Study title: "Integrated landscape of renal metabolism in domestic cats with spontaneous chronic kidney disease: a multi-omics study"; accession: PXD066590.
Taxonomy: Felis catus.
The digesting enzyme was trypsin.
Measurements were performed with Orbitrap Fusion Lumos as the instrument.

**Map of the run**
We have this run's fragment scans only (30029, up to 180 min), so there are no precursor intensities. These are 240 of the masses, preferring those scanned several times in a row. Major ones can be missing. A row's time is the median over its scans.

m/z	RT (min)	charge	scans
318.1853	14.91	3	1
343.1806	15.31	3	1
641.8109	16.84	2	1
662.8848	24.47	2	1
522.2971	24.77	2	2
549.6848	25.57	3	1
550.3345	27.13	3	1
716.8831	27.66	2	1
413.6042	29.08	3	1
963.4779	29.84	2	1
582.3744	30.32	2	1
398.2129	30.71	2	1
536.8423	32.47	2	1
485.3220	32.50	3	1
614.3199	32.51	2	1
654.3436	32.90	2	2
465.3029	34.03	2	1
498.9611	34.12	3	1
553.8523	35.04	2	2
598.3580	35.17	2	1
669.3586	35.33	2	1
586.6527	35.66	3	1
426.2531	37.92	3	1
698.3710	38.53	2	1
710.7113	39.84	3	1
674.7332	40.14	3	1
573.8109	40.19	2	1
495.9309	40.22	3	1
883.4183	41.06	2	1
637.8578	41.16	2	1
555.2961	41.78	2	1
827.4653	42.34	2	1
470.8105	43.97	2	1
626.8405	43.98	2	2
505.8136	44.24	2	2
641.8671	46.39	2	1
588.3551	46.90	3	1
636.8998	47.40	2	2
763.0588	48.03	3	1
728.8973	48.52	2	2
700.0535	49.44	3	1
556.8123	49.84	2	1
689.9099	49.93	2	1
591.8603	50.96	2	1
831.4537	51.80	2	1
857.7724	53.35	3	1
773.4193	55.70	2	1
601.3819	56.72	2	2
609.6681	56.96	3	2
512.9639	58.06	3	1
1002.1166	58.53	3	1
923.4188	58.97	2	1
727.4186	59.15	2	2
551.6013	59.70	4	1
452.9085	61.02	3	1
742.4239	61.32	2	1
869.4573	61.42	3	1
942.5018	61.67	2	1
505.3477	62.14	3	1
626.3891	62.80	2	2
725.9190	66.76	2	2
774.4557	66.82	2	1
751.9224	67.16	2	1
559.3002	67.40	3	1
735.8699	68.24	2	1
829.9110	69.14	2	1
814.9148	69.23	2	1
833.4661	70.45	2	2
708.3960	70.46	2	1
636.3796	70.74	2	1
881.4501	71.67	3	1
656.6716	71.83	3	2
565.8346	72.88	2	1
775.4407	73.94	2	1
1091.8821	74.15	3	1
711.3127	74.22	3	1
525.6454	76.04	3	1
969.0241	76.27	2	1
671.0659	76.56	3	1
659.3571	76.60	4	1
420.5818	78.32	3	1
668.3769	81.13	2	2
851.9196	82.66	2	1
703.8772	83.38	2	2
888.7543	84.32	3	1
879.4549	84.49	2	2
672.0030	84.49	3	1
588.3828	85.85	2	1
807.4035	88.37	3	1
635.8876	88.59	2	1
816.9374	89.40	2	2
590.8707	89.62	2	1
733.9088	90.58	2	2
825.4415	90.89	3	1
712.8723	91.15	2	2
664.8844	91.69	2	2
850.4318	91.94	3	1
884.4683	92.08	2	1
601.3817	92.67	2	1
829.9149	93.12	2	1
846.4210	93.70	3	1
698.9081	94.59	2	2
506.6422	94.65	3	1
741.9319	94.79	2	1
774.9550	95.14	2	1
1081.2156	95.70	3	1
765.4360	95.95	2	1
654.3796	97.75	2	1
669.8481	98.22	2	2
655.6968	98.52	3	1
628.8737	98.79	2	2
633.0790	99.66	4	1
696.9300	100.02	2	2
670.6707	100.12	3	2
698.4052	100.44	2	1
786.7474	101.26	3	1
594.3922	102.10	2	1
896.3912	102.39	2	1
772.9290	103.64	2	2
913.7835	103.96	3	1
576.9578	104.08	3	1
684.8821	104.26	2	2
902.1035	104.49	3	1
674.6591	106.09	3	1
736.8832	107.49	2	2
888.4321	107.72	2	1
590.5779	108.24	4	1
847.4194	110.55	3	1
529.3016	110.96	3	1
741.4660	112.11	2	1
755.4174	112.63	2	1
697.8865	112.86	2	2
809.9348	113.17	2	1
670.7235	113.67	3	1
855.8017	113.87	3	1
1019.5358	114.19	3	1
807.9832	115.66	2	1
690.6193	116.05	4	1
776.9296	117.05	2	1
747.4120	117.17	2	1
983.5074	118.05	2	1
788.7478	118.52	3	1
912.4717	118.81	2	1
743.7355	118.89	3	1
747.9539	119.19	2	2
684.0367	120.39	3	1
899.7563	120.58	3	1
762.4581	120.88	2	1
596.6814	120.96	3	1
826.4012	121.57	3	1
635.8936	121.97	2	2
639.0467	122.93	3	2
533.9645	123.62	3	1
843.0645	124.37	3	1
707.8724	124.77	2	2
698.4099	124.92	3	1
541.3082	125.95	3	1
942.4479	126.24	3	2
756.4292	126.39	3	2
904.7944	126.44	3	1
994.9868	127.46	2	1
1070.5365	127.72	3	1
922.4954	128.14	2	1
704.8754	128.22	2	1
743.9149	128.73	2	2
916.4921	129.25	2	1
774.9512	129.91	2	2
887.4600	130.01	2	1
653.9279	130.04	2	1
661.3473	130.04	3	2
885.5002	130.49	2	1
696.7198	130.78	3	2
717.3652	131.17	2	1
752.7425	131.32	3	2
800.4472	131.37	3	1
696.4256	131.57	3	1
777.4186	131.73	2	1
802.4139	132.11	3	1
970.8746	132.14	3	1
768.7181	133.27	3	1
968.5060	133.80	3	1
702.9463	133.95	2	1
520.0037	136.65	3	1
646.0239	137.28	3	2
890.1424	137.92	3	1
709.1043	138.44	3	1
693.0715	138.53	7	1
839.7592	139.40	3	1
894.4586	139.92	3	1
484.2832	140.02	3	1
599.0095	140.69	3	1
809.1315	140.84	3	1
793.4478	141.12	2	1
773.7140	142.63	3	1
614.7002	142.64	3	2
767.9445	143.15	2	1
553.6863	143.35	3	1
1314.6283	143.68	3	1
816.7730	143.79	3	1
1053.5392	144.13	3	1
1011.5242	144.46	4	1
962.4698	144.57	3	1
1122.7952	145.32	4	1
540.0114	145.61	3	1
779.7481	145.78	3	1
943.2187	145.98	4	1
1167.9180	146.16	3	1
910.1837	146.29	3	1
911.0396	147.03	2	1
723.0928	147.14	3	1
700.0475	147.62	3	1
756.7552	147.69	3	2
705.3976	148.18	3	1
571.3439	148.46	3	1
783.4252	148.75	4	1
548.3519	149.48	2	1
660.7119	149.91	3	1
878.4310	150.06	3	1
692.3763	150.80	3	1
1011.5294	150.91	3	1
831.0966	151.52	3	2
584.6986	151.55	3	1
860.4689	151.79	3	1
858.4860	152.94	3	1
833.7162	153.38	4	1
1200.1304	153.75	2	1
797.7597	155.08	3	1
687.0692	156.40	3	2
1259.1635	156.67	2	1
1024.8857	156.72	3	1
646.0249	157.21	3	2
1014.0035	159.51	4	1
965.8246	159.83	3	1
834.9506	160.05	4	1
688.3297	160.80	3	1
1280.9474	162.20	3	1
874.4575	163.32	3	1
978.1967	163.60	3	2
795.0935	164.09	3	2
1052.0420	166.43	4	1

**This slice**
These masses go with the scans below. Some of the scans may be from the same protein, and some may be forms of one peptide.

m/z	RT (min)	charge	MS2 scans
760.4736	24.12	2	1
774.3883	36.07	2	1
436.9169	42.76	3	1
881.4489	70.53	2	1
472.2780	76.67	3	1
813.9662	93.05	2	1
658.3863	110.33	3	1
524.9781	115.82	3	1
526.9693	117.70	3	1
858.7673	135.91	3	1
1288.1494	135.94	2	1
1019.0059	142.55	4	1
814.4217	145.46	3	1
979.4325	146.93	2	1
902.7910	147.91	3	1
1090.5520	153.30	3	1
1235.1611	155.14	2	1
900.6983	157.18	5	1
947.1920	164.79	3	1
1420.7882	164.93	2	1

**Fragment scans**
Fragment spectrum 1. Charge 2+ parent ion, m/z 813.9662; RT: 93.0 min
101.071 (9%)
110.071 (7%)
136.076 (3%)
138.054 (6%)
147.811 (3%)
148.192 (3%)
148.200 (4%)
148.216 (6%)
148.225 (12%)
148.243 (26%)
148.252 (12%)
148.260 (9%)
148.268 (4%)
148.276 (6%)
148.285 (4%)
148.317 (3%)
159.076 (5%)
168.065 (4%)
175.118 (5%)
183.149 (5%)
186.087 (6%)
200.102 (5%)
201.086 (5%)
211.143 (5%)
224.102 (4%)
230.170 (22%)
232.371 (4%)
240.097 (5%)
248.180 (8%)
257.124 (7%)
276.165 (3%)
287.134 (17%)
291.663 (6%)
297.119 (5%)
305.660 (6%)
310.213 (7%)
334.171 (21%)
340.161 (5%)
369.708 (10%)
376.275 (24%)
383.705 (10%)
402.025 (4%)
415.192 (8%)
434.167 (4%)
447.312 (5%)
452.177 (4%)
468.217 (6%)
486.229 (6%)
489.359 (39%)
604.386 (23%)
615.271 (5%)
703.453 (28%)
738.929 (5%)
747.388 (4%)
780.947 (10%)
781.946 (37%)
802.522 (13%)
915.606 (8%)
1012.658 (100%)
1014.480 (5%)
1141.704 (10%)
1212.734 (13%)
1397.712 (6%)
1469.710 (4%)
Peptide call: TGQQAEPLVVDLK(+229.16), probability 0.99
Annotation: 101.071 Q immonium, 159.076 b2, 183.149 internal PL-CO, 186.087 internal GQ, 200.102 internal QA, 201.086 internal AE, 211.143 internal PL, 230.170 cleaved tag, 257.124 internal QQ, 287.134 b3, 310.213 internal PLV, 376.275 y1, 415.192 b4, 468.217 b5-H2O, 486.229 b5, 489.359 y2, 604.386 y3, 615.271 b6, 703.453 y4, 802.522 y5, 915.606 y6, 1012.658 y7, 1141.704 y8, 1212.734 y9

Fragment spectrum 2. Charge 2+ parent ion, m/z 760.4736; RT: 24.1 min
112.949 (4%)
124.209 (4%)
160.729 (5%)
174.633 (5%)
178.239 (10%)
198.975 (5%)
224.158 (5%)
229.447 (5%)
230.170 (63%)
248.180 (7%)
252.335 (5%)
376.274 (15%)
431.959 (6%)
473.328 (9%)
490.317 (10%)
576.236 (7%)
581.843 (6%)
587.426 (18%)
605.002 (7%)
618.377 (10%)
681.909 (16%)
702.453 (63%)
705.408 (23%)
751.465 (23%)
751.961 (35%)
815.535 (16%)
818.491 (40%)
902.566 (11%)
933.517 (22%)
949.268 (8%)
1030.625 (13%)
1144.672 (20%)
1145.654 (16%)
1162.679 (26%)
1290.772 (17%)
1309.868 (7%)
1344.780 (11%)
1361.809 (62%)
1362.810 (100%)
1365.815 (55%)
Peptide call: (+229.16)-K(+229.16)DISQNK(+229.16), probability 0.99
Annotation: 230.170 cleaved tag, 376.274 y1, 490.317 y2, 587.426 b1, 618.377 y3, 702.453 b2, 705.408 y4, 751.465 p-H2O++, 751.961 p-NH3++, 815.535 b3, 818.491 y5, 902.566 b4, 933.517 y6, 1030.625 b5, 1144.672 b6

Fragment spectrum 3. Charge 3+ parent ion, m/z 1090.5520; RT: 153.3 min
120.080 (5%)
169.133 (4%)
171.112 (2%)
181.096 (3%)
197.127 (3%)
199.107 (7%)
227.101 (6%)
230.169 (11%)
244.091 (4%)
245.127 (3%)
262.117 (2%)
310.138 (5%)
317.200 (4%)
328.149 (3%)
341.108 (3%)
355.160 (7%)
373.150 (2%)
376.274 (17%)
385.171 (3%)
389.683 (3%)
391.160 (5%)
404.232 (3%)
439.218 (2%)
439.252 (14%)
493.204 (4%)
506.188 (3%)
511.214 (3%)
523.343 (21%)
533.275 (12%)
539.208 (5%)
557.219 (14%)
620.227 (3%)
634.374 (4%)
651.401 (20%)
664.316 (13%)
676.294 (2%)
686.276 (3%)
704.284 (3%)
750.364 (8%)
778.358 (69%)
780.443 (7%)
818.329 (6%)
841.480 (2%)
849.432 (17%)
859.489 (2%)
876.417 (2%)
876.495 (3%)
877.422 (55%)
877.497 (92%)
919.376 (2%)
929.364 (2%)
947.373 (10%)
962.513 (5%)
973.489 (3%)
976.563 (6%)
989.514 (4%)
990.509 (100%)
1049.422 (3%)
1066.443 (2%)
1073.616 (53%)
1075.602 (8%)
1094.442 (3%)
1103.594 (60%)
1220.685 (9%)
Peptide call: (+229.16)-SSEMNVLIPTEGGDFNEFPVPEQFK(+229.16), probability 0.99
Annotation: 120.080 F immonium, 169.133 internal PV-CO, 171.112 internal PT-CO, 181.096 internal PT-H2O, 197.127 internal PV, 199.107 internal PT, 227.101 internal PE, 230.169 cleaved tag, 244.091 internal NE, 245.127 internal FP, 262.117 internal FN, 310.138 internal PTE-H2O, 317.200 b1, 328.149 internal PTE, 355.160 internal PEQ, 373.150 internal FNE-H2O, 376.274 y1, 385.171 internal PTEG, 391.160 internal FNE, 404.232 b2, 439.252 y5++, 506.188 internal DFNE, 523.343 y2, 533.275 b3, 557.219 internal PTEGGD, 634.374 y3-NH3, 651.401 y3, 664.316 b4, 750.364 a5, 778.358 b5, 780.443 y4, 849.432 a6, 859.489 y5-H2O, 877.422 b6, 877.497 y5, 962.513 a7, 973.489 b7-NH3, 976.563 y6, 990.509 b7, 1073.616 y7, 1075.602 a8, 1103.594 b8, 1220.685 y8

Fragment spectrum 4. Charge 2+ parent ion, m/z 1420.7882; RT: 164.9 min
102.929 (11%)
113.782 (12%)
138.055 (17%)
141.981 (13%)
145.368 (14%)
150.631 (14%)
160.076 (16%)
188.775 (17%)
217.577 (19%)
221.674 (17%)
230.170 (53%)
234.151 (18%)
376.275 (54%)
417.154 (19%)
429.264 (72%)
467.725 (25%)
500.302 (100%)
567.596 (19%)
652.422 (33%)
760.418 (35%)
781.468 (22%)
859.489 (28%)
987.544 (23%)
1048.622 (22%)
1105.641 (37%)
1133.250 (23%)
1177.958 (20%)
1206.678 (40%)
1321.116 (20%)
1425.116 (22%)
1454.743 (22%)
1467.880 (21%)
Peptide call: (+229.16)-AGAAPYVQAFDSLLTGPVAEYLK(+229.16) selected as M+1, probability 0.99
Annotation: 230.170 cleaved tag, 376.275 y1, 429.264 b3, 500.302 b4, 652.422 y3, 760.418 b6, 781.468 y4, 859.489 b7, 987.544 b8, 1048.622 y7, 1105.641 y8

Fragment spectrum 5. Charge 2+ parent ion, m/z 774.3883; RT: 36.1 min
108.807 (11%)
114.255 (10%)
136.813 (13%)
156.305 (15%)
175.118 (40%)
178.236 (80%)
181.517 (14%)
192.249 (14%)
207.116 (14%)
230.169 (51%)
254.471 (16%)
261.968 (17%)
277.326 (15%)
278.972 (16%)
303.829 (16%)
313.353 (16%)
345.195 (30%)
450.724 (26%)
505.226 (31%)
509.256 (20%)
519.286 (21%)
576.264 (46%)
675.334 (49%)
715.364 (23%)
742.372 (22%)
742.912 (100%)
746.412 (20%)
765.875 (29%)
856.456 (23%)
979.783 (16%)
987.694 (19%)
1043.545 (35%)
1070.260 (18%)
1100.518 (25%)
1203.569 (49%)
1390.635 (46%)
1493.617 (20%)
Peptide call: (+229.16)-DC(+57.02)PLNAEAVSSR, probability 0.99
Annotation: 175.118 y1, 230.169 cleaved tag, 345.195 b1, 505.226 b2, 519.286 y5, 715.364 b4, 765.875 p-NH3++, 1043.545 y10, 1100.518 b8, 1203.569 y11

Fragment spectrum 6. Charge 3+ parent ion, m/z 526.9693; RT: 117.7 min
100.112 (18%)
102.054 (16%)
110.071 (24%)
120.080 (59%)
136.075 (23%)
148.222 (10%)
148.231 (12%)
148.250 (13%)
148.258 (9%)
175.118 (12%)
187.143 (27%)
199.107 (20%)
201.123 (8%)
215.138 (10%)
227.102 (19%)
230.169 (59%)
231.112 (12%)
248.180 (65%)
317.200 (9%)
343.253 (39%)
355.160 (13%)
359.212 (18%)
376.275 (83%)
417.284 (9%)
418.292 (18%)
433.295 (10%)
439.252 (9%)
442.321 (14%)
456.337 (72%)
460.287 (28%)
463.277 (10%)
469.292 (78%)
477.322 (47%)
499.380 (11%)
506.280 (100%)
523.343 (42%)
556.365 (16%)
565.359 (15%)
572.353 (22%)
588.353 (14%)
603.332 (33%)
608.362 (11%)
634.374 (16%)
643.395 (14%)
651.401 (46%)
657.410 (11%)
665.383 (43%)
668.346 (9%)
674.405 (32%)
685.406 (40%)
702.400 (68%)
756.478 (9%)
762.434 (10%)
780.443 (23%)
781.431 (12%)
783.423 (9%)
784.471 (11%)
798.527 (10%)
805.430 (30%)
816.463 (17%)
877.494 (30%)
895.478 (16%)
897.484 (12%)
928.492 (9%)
Compared with scan 3, the neutral mass is about 1690.75 Da lighter. Recurring here: that scan's y1, y2, y3, y4, y5 and y5++.
Peptide call: (+229.16)-EFPVPEQFK(+229.16), probability 0.99
Annotation: 102.054 E immonium, 120.080 F immonium, 230.169 cleaved tag, 355.160 internal PEQ, 359.212 b1, 376.275 y1, 439.252 y5++, 506.280 b2, 523.343 y2, 603.332 b3, 634.374 y3-NH3, 651.401 y3, 674.405 a4, 702.400 b4, 762.434 y4-H2O, 780.443 y4, 877.494 y5, 928.492 b6

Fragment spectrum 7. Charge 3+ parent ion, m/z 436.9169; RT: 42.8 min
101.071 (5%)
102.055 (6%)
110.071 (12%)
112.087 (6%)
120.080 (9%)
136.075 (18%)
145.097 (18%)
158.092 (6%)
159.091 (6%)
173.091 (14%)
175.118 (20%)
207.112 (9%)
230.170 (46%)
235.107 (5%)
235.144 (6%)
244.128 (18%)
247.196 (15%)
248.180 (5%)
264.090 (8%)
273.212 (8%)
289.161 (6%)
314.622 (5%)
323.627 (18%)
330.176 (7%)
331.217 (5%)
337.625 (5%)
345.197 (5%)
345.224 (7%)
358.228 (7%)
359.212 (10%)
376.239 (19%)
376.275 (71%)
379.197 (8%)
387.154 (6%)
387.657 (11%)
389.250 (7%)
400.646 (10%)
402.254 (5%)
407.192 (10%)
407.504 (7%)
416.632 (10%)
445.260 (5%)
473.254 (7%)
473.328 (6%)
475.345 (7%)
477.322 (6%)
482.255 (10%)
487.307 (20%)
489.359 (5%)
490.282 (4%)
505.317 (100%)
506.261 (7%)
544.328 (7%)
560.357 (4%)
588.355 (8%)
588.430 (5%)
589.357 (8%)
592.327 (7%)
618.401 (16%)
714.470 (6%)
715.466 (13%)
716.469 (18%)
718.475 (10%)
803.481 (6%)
Peptide call: TAAYVNAIEK(+229.16), probability 0.99
Annotation: 102.055 E immonium, 136.075 Y immonium, 145.097 a2, 173.091 b2, 230.170 cleaved tag, 244.128 b3, 345.224 y4++, 376.275 y1, 379.197 a4, 407.192 b4, 487.307 y2-H2O, 505.317 y2, 506.261 b5, 618.401 y3, 803.481 y5

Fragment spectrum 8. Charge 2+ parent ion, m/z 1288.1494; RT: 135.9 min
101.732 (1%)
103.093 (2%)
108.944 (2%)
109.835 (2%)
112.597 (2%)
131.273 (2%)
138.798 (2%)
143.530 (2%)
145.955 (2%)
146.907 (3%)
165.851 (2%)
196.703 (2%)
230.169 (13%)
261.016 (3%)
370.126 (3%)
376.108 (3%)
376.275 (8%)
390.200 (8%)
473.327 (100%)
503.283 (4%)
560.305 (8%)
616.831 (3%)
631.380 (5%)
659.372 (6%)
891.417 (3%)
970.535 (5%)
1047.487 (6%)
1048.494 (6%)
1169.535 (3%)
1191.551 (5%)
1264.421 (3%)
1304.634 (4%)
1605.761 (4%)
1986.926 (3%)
Peptide call: (+229.16)-C(+57.02)IGVGESDGSIWNPDGIDPK(+229.16) selected as M+1, probability 0.99
Annotation: 230.169 cleaved tag, 376.275 y1, 390.200 b1, 473.327 y2, 503.283 b2, 560.305 b3, 631.380 a4, 659.372 b4, 970.535 y7, 1047.487 b8, 1048.494 b8 iso1, 1191.551 b10, 1304.634 b11, 1986.926 b17

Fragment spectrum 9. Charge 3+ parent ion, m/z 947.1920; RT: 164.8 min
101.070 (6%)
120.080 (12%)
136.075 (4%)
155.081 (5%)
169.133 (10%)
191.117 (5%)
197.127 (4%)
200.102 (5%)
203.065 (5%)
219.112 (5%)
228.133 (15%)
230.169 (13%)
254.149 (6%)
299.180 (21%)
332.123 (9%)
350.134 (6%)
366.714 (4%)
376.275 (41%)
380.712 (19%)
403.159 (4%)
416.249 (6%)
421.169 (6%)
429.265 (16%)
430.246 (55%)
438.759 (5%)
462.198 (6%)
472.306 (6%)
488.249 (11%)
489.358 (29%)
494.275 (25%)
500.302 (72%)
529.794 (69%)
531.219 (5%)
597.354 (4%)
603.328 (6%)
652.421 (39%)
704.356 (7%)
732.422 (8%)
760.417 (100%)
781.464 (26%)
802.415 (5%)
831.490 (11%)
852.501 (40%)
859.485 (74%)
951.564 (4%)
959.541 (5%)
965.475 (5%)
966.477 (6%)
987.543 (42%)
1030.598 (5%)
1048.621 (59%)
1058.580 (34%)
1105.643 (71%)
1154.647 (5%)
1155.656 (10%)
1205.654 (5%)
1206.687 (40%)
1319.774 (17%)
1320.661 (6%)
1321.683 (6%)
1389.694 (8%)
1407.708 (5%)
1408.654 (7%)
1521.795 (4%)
Peptide call: (+229.16)-AGAAPYVQAFDSLLTGPVAEYLK(+229.16), probability 0.99
Annotation: 101.070 Q immonium, 120.080 F immonium, 136.075 Y immonium, 155.081 internal GP, 169.133 internal PV-CO, 191.117 internal AF-CO, 197.127 internal PV, 200.102 internal QA, 203.065 internal DS, 219.112 internal AF, 228.133 internal VQ, 230.169 cleaved tag, 254.149 internal GPV, 332.123 internal FDS-H2O, 350.134 internal FDS, 376.275 y1, 421.169 internal AFDS, 429.265 b3, 462.198 internal QAFD, 472.306 a4, 488.249 internal PYVQ, 489.358 y2, 500.302 b4, 597.354 b5, 652.421 y3, 732.422 a6, 760.417 b6, 781.464 y4, 831.490 a7, 852.501 y5, 859.485 b7, 951.564 y6, 987.543 b8, 1048.621 y7, 1058.580 b9, 1105.643 y8, 1205.654 b10, 1206.687 y9, 1319.774 y10, 1389.694 b12-H2O, 1407.708 b12

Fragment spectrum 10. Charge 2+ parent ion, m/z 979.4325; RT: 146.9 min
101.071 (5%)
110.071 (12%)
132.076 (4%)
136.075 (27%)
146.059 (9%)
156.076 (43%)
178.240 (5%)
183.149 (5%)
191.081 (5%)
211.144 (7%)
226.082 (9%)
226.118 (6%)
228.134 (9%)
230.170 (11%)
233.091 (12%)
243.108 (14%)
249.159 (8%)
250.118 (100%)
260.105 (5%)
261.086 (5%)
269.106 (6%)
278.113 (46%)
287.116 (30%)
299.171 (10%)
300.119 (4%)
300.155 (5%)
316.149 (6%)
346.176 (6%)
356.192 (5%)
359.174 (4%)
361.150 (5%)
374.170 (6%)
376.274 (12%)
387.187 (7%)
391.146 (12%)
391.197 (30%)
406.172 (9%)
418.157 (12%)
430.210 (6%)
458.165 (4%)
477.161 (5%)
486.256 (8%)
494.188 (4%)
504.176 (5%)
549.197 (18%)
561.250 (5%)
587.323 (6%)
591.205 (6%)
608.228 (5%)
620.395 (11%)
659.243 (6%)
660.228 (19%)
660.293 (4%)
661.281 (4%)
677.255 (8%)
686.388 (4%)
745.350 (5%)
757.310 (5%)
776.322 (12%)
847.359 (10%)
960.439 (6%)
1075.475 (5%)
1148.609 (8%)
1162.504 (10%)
Peptide call: no reliable match

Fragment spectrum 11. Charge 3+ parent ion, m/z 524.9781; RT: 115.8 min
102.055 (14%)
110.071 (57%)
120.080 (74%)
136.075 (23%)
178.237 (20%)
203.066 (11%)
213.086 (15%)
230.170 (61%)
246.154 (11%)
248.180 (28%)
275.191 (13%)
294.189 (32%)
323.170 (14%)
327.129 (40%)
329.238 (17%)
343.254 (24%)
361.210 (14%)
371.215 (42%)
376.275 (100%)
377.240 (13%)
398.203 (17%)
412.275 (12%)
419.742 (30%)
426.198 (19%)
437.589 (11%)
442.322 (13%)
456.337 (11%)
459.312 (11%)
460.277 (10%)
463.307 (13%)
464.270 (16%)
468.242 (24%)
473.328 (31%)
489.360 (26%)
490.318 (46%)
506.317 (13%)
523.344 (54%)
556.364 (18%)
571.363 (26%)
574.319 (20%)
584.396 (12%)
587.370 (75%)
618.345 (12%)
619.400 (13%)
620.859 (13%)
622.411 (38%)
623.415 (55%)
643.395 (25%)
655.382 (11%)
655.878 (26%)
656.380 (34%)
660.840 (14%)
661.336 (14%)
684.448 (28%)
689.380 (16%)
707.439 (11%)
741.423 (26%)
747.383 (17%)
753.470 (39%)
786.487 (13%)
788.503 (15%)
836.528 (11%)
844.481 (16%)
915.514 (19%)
Peptide call: (+229.16)-ILDLC(+57.02)AAPGGK(+229.16), probability 0.99
Annotation: 230.170 cleaved tag, 294.189 y4++, 343.254 b1, 376.275 y1, 456.337 b2, 490.318 y3, 571.363 b3, 587.370 y4, 684.448 b4, 844.481 b5, 915.514 b6

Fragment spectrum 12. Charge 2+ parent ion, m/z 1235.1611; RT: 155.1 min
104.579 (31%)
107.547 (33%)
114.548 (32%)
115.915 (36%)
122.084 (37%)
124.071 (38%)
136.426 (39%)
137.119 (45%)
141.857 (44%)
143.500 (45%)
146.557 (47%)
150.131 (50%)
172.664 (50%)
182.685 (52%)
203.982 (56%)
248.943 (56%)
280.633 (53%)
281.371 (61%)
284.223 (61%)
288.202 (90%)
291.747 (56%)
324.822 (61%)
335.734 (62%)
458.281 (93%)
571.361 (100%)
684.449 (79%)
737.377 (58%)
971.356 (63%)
Peptide call: (+229.16)-DLLLPDM(+15.99)LLAPSTPDEVDLR selected as M+1, probability 0.60
Annotation: 288.202 y2, 458.281 b2, 571.361 b3, 684.449 b4

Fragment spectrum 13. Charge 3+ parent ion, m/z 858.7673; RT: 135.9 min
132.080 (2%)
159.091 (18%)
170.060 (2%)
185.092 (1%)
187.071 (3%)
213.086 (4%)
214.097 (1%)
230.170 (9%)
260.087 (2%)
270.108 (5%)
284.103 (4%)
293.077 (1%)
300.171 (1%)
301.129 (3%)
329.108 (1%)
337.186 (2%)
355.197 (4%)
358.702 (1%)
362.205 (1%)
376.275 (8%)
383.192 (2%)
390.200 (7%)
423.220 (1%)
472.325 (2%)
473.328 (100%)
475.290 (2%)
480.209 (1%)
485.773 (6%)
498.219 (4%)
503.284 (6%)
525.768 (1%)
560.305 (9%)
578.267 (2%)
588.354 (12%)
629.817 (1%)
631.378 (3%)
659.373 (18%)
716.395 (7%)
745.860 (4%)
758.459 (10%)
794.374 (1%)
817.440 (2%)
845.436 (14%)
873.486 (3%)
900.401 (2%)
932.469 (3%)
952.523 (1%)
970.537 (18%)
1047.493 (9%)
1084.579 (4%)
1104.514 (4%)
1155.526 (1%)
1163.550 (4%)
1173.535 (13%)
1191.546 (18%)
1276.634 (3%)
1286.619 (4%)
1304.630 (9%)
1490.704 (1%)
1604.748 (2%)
Peptide call: (+229.16)-C(+57.02)IGVGESDGSIWNPDGIDPK(+229.16), probability 0.99
Annotation: 159.091 W immonium, 185.092 internal PD-CO, 187.071 internal GE, 213.086 internal PD, 230.170 cleaved tag, 260.087 internal SDG, 270.108 internal PDG, 300.171 internal IW, 301.129 internal WN, 362.205 a1, 376.275 y1, 383.192 internal PDGI, 390.200 b1, 473.328 y2, 475.290 a2, 485.773 y7++, 498.219 internal PDGID, 503.284 b2, 560.305 b3, 588.354 y3, 631.378 a4, 659.373 b4, 716.395 b5, 758.459 y5, 817.440 a6, 845.436 b6, 873.486 y6, 932.469 b7, 952.523 y7-H2O, 970.537 y7, 1047.493 b8, 1084.579 y8, 1104.514 b9, 1163.550 a10, 1173.535 b10-H2O, 1191.546 b10, 1276.634 a11, 1286.619 b11-H2O, 1304.630 b11, 1490.704 b12, 1604.748 b13

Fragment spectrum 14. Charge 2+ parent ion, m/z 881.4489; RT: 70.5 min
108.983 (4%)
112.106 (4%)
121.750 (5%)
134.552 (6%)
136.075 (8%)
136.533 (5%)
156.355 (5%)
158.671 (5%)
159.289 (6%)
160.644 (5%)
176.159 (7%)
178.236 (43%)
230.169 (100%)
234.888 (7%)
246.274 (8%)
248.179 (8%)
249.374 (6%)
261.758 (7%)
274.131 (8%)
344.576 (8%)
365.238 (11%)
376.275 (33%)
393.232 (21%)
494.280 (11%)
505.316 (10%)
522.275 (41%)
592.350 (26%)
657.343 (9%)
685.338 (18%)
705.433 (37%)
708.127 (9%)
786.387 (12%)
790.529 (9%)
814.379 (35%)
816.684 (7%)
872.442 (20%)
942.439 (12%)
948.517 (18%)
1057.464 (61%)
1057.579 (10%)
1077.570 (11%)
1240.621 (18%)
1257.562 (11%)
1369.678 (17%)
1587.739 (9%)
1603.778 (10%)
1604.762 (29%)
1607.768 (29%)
Peptide call: (+229.16)-YEYEQDLSEK(+229.16), probability 0.99
Annotation: 136.075 Y immonium, 230.169 cleaved tag, 365.238 a1, 376.275 y1, 393.232 b1, 494.280 a2, 505.316 y2, 522.275 b2, 592.350 y3, 657.343 a3, 685.338 b3, 705.433 y4, 786.387 a4, 814.379 b4, 872.442 p-H2O++, 942.439 b5, 948.517 y6, 1057.464 b6, 1077.570 y7, 1240.621 y8

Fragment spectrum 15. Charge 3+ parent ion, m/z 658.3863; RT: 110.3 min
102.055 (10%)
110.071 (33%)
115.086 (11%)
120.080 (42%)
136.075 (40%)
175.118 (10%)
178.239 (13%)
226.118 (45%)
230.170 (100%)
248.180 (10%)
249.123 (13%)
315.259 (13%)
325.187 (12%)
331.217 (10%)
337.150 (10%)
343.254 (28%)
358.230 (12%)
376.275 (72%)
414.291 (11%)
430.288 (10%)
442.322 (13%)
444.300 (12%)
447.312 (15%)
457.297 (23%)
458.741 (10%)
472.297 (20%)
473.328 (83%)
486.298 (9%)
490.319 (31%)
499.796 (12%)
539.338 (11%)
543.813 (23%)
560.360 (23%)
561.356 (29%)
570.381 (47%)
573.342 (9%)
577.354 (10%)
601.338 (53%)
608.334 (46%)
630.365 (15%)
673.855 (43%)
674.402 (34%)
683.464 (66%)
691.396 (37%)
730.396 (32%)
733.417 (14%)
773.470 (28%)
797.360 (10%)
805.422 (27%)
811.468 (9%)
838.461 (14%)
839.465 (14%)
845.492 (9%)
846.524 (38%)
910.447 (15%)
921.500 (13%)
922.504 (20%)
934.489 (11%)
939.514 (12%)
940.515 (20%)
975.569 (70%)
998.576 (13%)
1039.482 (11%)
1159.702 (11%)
Peptide call: (+229.16)-QVLLYEPQVNSPK(+229.16), probability 0.99
Annotation: 102.055 E immonium, 136.075 Y immonium, 230.170 cleaved tag, 325.187 internal PQV, 358.230 b1, 376.275 y1, 457.297 b2, 473.328 y2, 499.796 y7++, 560.360 y3, 570.381 b3, 674.402 y4, 683.464 b4, 773.470 y5, 846.524 b5, 975.569 b6, 998.576 y7

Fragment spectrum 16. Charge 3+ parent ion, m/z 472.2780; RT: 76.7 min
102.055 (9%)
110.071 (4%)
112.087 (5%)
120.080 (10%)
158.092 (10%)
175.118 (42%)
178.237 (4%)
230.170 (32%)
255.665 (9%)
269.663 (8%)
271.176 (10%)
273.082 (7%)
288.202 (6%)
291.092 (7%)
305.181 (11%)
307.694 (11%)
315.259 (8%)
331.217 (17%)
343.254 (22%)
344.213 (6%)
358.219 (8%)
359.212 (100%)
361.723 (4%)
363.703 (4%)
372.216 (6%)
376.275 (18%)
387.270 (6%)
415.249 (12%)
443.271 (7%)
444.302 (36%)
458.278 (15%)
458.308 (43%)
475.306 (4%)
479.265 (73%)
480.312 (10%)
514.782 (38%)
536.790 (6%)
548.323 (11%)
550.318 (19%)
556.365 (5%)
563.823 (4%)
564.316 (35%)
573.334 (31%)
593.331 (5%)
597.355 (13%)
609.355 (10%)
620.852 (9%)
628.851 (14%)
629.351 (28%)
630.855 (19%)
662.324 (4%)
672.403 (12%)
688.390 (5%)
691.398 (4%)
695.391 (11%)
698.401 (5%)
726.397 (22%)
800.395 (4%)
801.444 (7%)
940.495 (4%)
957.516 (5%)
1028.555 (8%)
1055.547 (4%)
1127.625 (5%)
Peptide call: (+229.16)-IDREVDAVLR, probability 0.99
Annotation: 102.055 E immonium, 112.087 R-NH3 immonium, 158.092 y1-NH3, 175.118 y1, 230.170 cleaved tag, 271.176 y2-NH3, 288.202 y2, 307.694 b3++, 315.259 a1, 343.254 b1, 363.703 b4-NH3++, 372.216 b4++, 387.270 y3, 458.278 b2, 458.308 y4, 479.265 b6++, 514.782 b7++, 536.790 y9++, 564.316 b8++, 573.334 y5, 597.355 b3-NH3, 620.852 b9++, 672.403 y6, 726.397 b4-NH3, 801.444 y7, 940.495 b6-NH3, 957.516 b6, 1028.555 b7, 1055.547 y9-NH3, 1127.625 b8

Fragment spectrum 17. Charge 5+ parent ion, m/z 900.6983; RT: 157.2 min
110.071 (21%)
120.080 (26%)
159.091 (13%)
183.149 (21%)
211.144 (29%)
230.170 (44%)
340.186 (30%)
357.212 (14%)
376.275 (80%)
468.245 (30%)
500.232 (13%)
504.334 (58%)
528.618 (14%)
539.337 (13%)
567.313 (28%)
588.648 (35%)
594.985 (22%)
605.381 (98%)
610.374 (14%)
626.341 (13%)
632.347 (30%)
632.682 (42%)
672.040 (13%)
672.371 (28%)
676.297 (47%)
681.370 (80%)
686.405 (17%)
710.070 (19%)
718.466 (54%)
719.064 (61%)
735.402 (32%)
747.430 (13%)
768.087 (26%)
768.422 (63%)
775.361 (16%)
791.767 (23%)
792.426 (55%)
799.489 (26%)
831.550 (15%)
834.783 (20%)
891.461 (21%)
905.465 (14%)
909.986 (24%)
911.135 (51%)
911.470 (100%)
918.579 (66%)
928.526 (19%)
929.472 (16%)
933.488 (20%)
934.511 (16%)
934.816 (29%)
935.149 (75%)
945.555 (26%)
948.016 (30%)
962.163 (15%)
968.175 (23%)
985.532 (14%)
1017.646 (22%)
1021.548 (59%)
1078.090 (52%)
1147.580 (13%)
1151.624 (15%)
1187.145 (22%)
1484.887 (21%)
Peptide call: (+229.16)-DSEDVHSLK(+229.16)NPTLFIFAENDAVIPLEQVSLLTQK(+229.16) selected as M+1, probability 0.90; else (+229.16)-DSEDVHSLK(+229.16)NPTLFIFAEN(+0.98)DAVIPLEQVSLLTQK(+229.16), probability 0.10
Annotation (top candidate): 110.071 H immonium, 120.080 F immonium, 183.149 internal IP-CO, 211.144 internal IP, 230.170 cleaved tag, 340.186 internal PLE, 376.275 y1, 468.245 internal PLEQ, 500.232 b7++, 504.334 y2, 528.618 b10+++, 567.313 internal PLEQV, 605.381 y3, 632.347 b13+++, 632.682 b13+++ iso1, 676.297 b4, 681.370 b14+++, 718.466 y4, 719.064 b15+++, 735.402 b9++, 768.087 b16+++, 768.422 b16+++ iso1, 775.361 b5, 791.767 b17+++, 792.426 b10++, 799.489 y12++, 831.550 y5, 834.783 b18+++, 911.135 b20+++, 911.470 b20+++ iso1, 918.579 y6, 934.816 b21+++, 935.149 b21+++ iso1, 948.016 b13++, 1017.646 y7, 1021.548 b14++, 1078.090 b15++, 1151.624 b16++, 1187.145 b17++, 1484.887 y11

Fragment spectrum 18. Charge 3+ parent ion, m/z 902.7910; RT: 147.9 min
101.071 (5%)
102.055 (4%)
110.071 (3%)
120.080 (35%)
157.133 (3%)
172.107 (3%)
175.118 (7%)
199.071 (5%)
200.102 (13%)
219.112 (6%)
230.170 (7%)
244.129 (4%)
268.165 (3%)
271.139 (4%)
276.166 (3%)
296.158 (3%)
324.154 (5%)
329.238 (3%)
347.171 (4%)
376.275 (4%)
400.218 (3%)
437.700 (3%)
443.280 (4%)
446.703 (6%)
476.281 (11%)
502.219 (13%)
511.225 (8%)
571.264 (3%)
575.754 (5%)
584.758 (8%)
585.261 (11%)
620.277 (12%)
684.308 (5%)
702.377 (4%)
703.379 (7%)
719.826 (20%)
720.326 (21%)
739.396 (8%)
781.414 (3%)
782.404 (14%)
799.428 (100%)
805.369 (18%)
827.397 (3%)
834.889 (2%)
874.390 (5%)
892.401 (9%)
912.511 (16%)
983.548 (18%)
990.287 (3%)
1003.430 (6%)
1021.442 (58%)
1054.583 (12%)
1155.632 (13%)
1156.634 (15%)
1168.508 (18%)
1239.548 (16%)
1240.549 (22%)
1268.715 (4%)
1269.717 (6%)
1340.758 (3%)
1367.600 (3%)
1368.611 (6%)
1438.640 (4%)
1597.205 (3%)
Peptide call: (+229.16)-VNC(+57.02)SDSEFAQALTAAIPPESLTR, probability 0.99
Annotation: 101.071 Q immonium, 102.055 E immonium, 120.080 F immonium, 172.107 internal AQ-CO, 175.118 y1, 200.102 internal AQ, 219.112 internal FA, 230.170 cleaved tag, 244.129 internal TAA, 271.139 internal AQA, 276.166 y2, 324.154 internal PPE, 329.238 b1, 347.171 internal FAQ, 400.218 y7++, 443.280 b2, 476.281 y4, 702.377 y6, 781.414 y7-H2O, 782.404 y7-NH3, 799.428 y7, 805.369 b5, 874.390 b6-H2O, 892.401 b6, 912.511 y8, 983.548 y9, 1003.430 b7-H2O, 1021.442 b7, 1054.583 y10, 1155.632 y11, 1156.634 y11 iso1, 1168.508 b8, 1239.548 b9, 1240.549 b9 iso1, 1268.715 y12, 1269.717 y12 iso1, 1367.600 b10, 1438.640 b11

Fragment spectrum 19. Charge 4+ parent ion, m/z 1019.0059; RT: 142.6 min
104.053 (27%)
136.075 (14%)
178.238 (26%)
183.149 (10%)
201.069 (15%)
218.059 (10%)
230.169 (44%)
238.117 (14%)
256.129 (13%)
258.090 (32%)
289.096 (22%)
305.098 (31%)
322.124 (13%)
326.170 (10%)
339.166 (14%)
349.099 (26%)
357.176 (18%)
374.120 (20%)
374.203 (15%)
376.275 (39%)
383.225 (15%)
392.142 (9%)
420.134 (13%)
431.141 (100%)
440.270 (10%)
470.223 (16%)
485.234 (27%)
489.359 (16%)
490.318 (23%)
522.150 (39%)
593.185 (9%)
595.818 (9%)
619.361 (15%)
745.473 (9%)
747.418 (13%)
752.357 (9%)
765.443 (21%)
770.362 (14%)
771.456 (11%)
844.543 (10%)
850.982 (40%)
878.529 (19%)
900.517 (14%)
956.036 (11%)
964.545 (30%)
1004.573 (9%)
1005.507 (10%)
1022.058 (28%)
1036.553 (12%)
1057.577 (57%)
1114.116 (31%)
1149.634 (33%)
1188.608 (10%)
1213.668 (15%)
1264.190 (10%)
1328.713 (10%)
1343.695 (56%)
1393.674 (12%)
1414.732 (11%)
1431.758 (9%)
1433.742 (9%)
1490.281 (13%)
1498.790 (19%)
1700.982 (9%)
Peptide call: (+42.01)-MMC(+57.02)GAPSATQPATAETQAIADQVK(+229.16)PQLEEQENK(+229.16), probability 0.99
Annotation: 104.053 M immonium, 218.059 internal C(+57.02)G, 230.169 cleaved tag, 238.117 internal APS-H2O, 256.129 internal APS, 289.096 internal C(+57.02)GA, 305.098 b2, 349.099 internal MC(+57.02)G, 357.176 internal PSAT, 376.275 y1, 420.134 internal MC(+57.02)GA, 470.223 internal PATAE, 485.234 internal PSATQ, 490.318 y2, 522.150 b4, 593.185 b5, 619.361 y3, 747.418 y4, 850.982 y10++, 900.517 y11++, 956.036 y12-NH3++, 964.545 y12++, 1005.507 y6, 1022.058 y13++, 1057.577 y14++, 1114.116 y15++, 1149.634 y16++, 1213.668 y17++, 1264.190 y18++, 1328.713 y19++, 1343.695 y9, 1490.281 y23-NH3++, 1498.790 y23++

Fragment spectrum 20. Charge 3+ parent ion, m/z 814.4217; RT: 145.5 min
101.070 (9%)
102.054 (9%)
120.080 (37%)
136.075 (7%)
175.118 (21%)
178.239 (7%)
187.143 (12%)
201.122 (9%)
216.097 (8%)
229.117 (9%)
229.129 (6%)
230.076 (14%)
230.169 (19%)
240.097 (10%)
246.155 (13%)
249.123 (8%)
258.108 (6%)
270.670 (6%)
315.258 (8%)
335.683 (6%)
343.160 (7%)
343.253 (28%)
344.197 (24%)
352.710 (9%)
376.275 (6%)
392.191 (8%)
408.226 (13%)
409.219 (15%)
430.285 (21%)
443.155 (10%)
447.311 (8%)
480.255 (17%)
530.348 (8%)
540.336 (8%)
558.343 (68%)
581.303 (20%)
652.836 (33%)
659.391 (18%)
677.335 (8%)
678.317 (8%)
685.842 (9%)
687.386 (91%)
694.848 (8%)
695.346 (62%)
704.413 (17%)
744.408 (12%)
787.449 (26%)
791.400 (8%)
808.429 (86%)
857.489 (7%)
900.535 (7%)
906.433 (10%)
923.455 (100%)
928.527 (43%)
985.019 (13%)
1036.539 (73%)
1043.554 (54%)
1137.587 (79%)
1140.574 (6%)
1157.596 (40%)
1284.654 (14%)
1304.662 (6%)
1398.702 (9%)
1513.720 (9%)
Peptide call: (+229.16)-LSQEQIDNFTLDINTAYAR, probability 0.99
Annotation: 101.070 Q immonium, 102.054 E immonium, 120.080 F immonium, 136.075 Y immonium, 175.118 y1, 201.122 internal ID-CO, 216.097 internal SQ, 229.117 internal ID, 229.129 y2-NH3, 230.076 internal DN, 230.169 cleaved tag, 240.097 internal QE-H2O, 246.155 y2, 249.123 internal FT, 258.108 internal QE, 315.258 a1, 343.160 internal IDN, 343.253 b1, 392.191 y3-NH3, 409.219 y3, 430.285 b2, 480.255 y4, 530.348 a3, 540.336 b3-H2O, 558.343 b3, 581.303 y5, 659.391 a4, 677.335 y6-H2O, 678.317 y6-NH3, 687.386 b4, 695.346 y6, 791.400 y7-NH3, 808.429 y7, 900.535 a6, 906.433 y8-NH3, 923.455 y8, 928.527 b6, 1036.539 y9, 1043.554 b7, 1137.587 y10, 1140.574 b8-NH3, 1157.596 b8, 1284.654 y11, 1304.662 b9, 1398.702 y12, 1513.720 y13

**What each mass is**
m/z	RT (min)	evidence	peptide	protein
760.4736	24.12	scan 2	(+229.16)-K(+229.16)DISQNK(+229.16)	Heat shock protein family A (Hsp70) member 1B (A0ABI7Y0D6)
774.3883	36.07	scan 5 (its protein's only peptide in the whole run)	(+229.16)-DC(+57.02)PLNAEAVSSR	AP1B1 (rests on one peptide)
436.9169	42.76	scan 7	TAAYVNAIEK(+229.16)	GLUD1
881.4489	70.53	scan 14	(+229.16)-YEYEQDLSEK(+229.16)	IMMT
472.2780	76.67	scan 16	(+229.16)-IDREVDAVLR	CMBL
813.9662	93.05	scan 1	TGQQAEPLVVDLK(+229.16)	DAB2
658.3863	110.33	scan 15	(+229.16)-QVLLYEPQVNSPK(+229.16)	CUL5
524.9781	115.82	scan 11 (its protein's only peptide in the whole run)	(+229.16)-ILDLC(+57.02)AAPGGK(+229.16)	NSUN6 (rests on one peptide)
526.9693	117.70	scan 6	(+229.16)-EFPVPEQFK(+229.16)	CAP1
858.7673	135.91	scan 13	(+229.16)-C(+57.02)IGVGESDGSIWNPDGIDPK(+229.16)	GLUD1
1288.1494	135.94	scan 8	(+229.16)-C(+57.02)IGVGESDGSIWNPDGIDPK(+229.16) selected as M+1	GLUD1
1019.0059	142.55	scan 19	(+42.01)-MMC(+57.02)GAPSATQPATAETQAIADQVK(+229.16)PQLEEQENK(+229.16)	CSTB
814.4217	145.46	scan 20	(+229.16)-LSQEQIDNFTLDINTAYAR	IMMT
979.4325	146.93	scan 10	unlabelled	-
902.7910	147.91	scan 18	(+229.16)-VNC(+57.02)SDSEFAQALTAAIPPESLTR	IMMT
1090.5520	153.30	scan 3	(+229.16)-SSEMNVLIPTEGGDFNEFPVPEQFK(+229.16)	CAP1
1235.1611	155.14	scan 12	(+229.16)-DLLLPDM(+15.99)LLAPSTPDEVDLR selected as M+1 (uncertain)	ITIH4, if the peptide is right
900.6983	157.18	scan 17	(+229.16)-DSEDVHSLK(+229.16)NPTLFIFAENDAVIPLEQVSLLTQK(+229.16) selected as M+1	CMBL
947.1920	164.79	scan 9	(+229.16)-AGAAPYVQAFDSLLTGPVAEYLK(+229.16)	CAP1
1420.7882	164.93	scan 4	(+229.16)-AGAAPYVQAFDSLLTGPVAEYLK(+229.16) selected as M+1	CAP1

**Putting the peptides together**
- Scans 3, 4, 6 and 9: 3 peptides of Adenylyl cyclase-associated protein (CAP1, A0ABI8AJ08). These scans cover residues 42-64 and 438-462 of its 479 residues.
- Scans 7, 8 and 13: 2 peptides of Glutamate dehydrogenase 1, mitochondrial (GLUD1, A0ABI7WMV6). These scans cover residues 334-353 and 543-552 of its 565 residues.
- Scans 14, 18 and 20: 3 peptides of MICOS complex subunit MIC60 (IMMT, A0ABI7VZU1). These scans cover residues 506-515, 526-544 and 600-622 of its 757 residues.
- Scans 16 and 17: 2 peptides of Carboxymethylenebutenolidase homolog (CMBL, A0ABI7ZC23). These scans cover residues 106-115 and 160-193 of its 245 residues.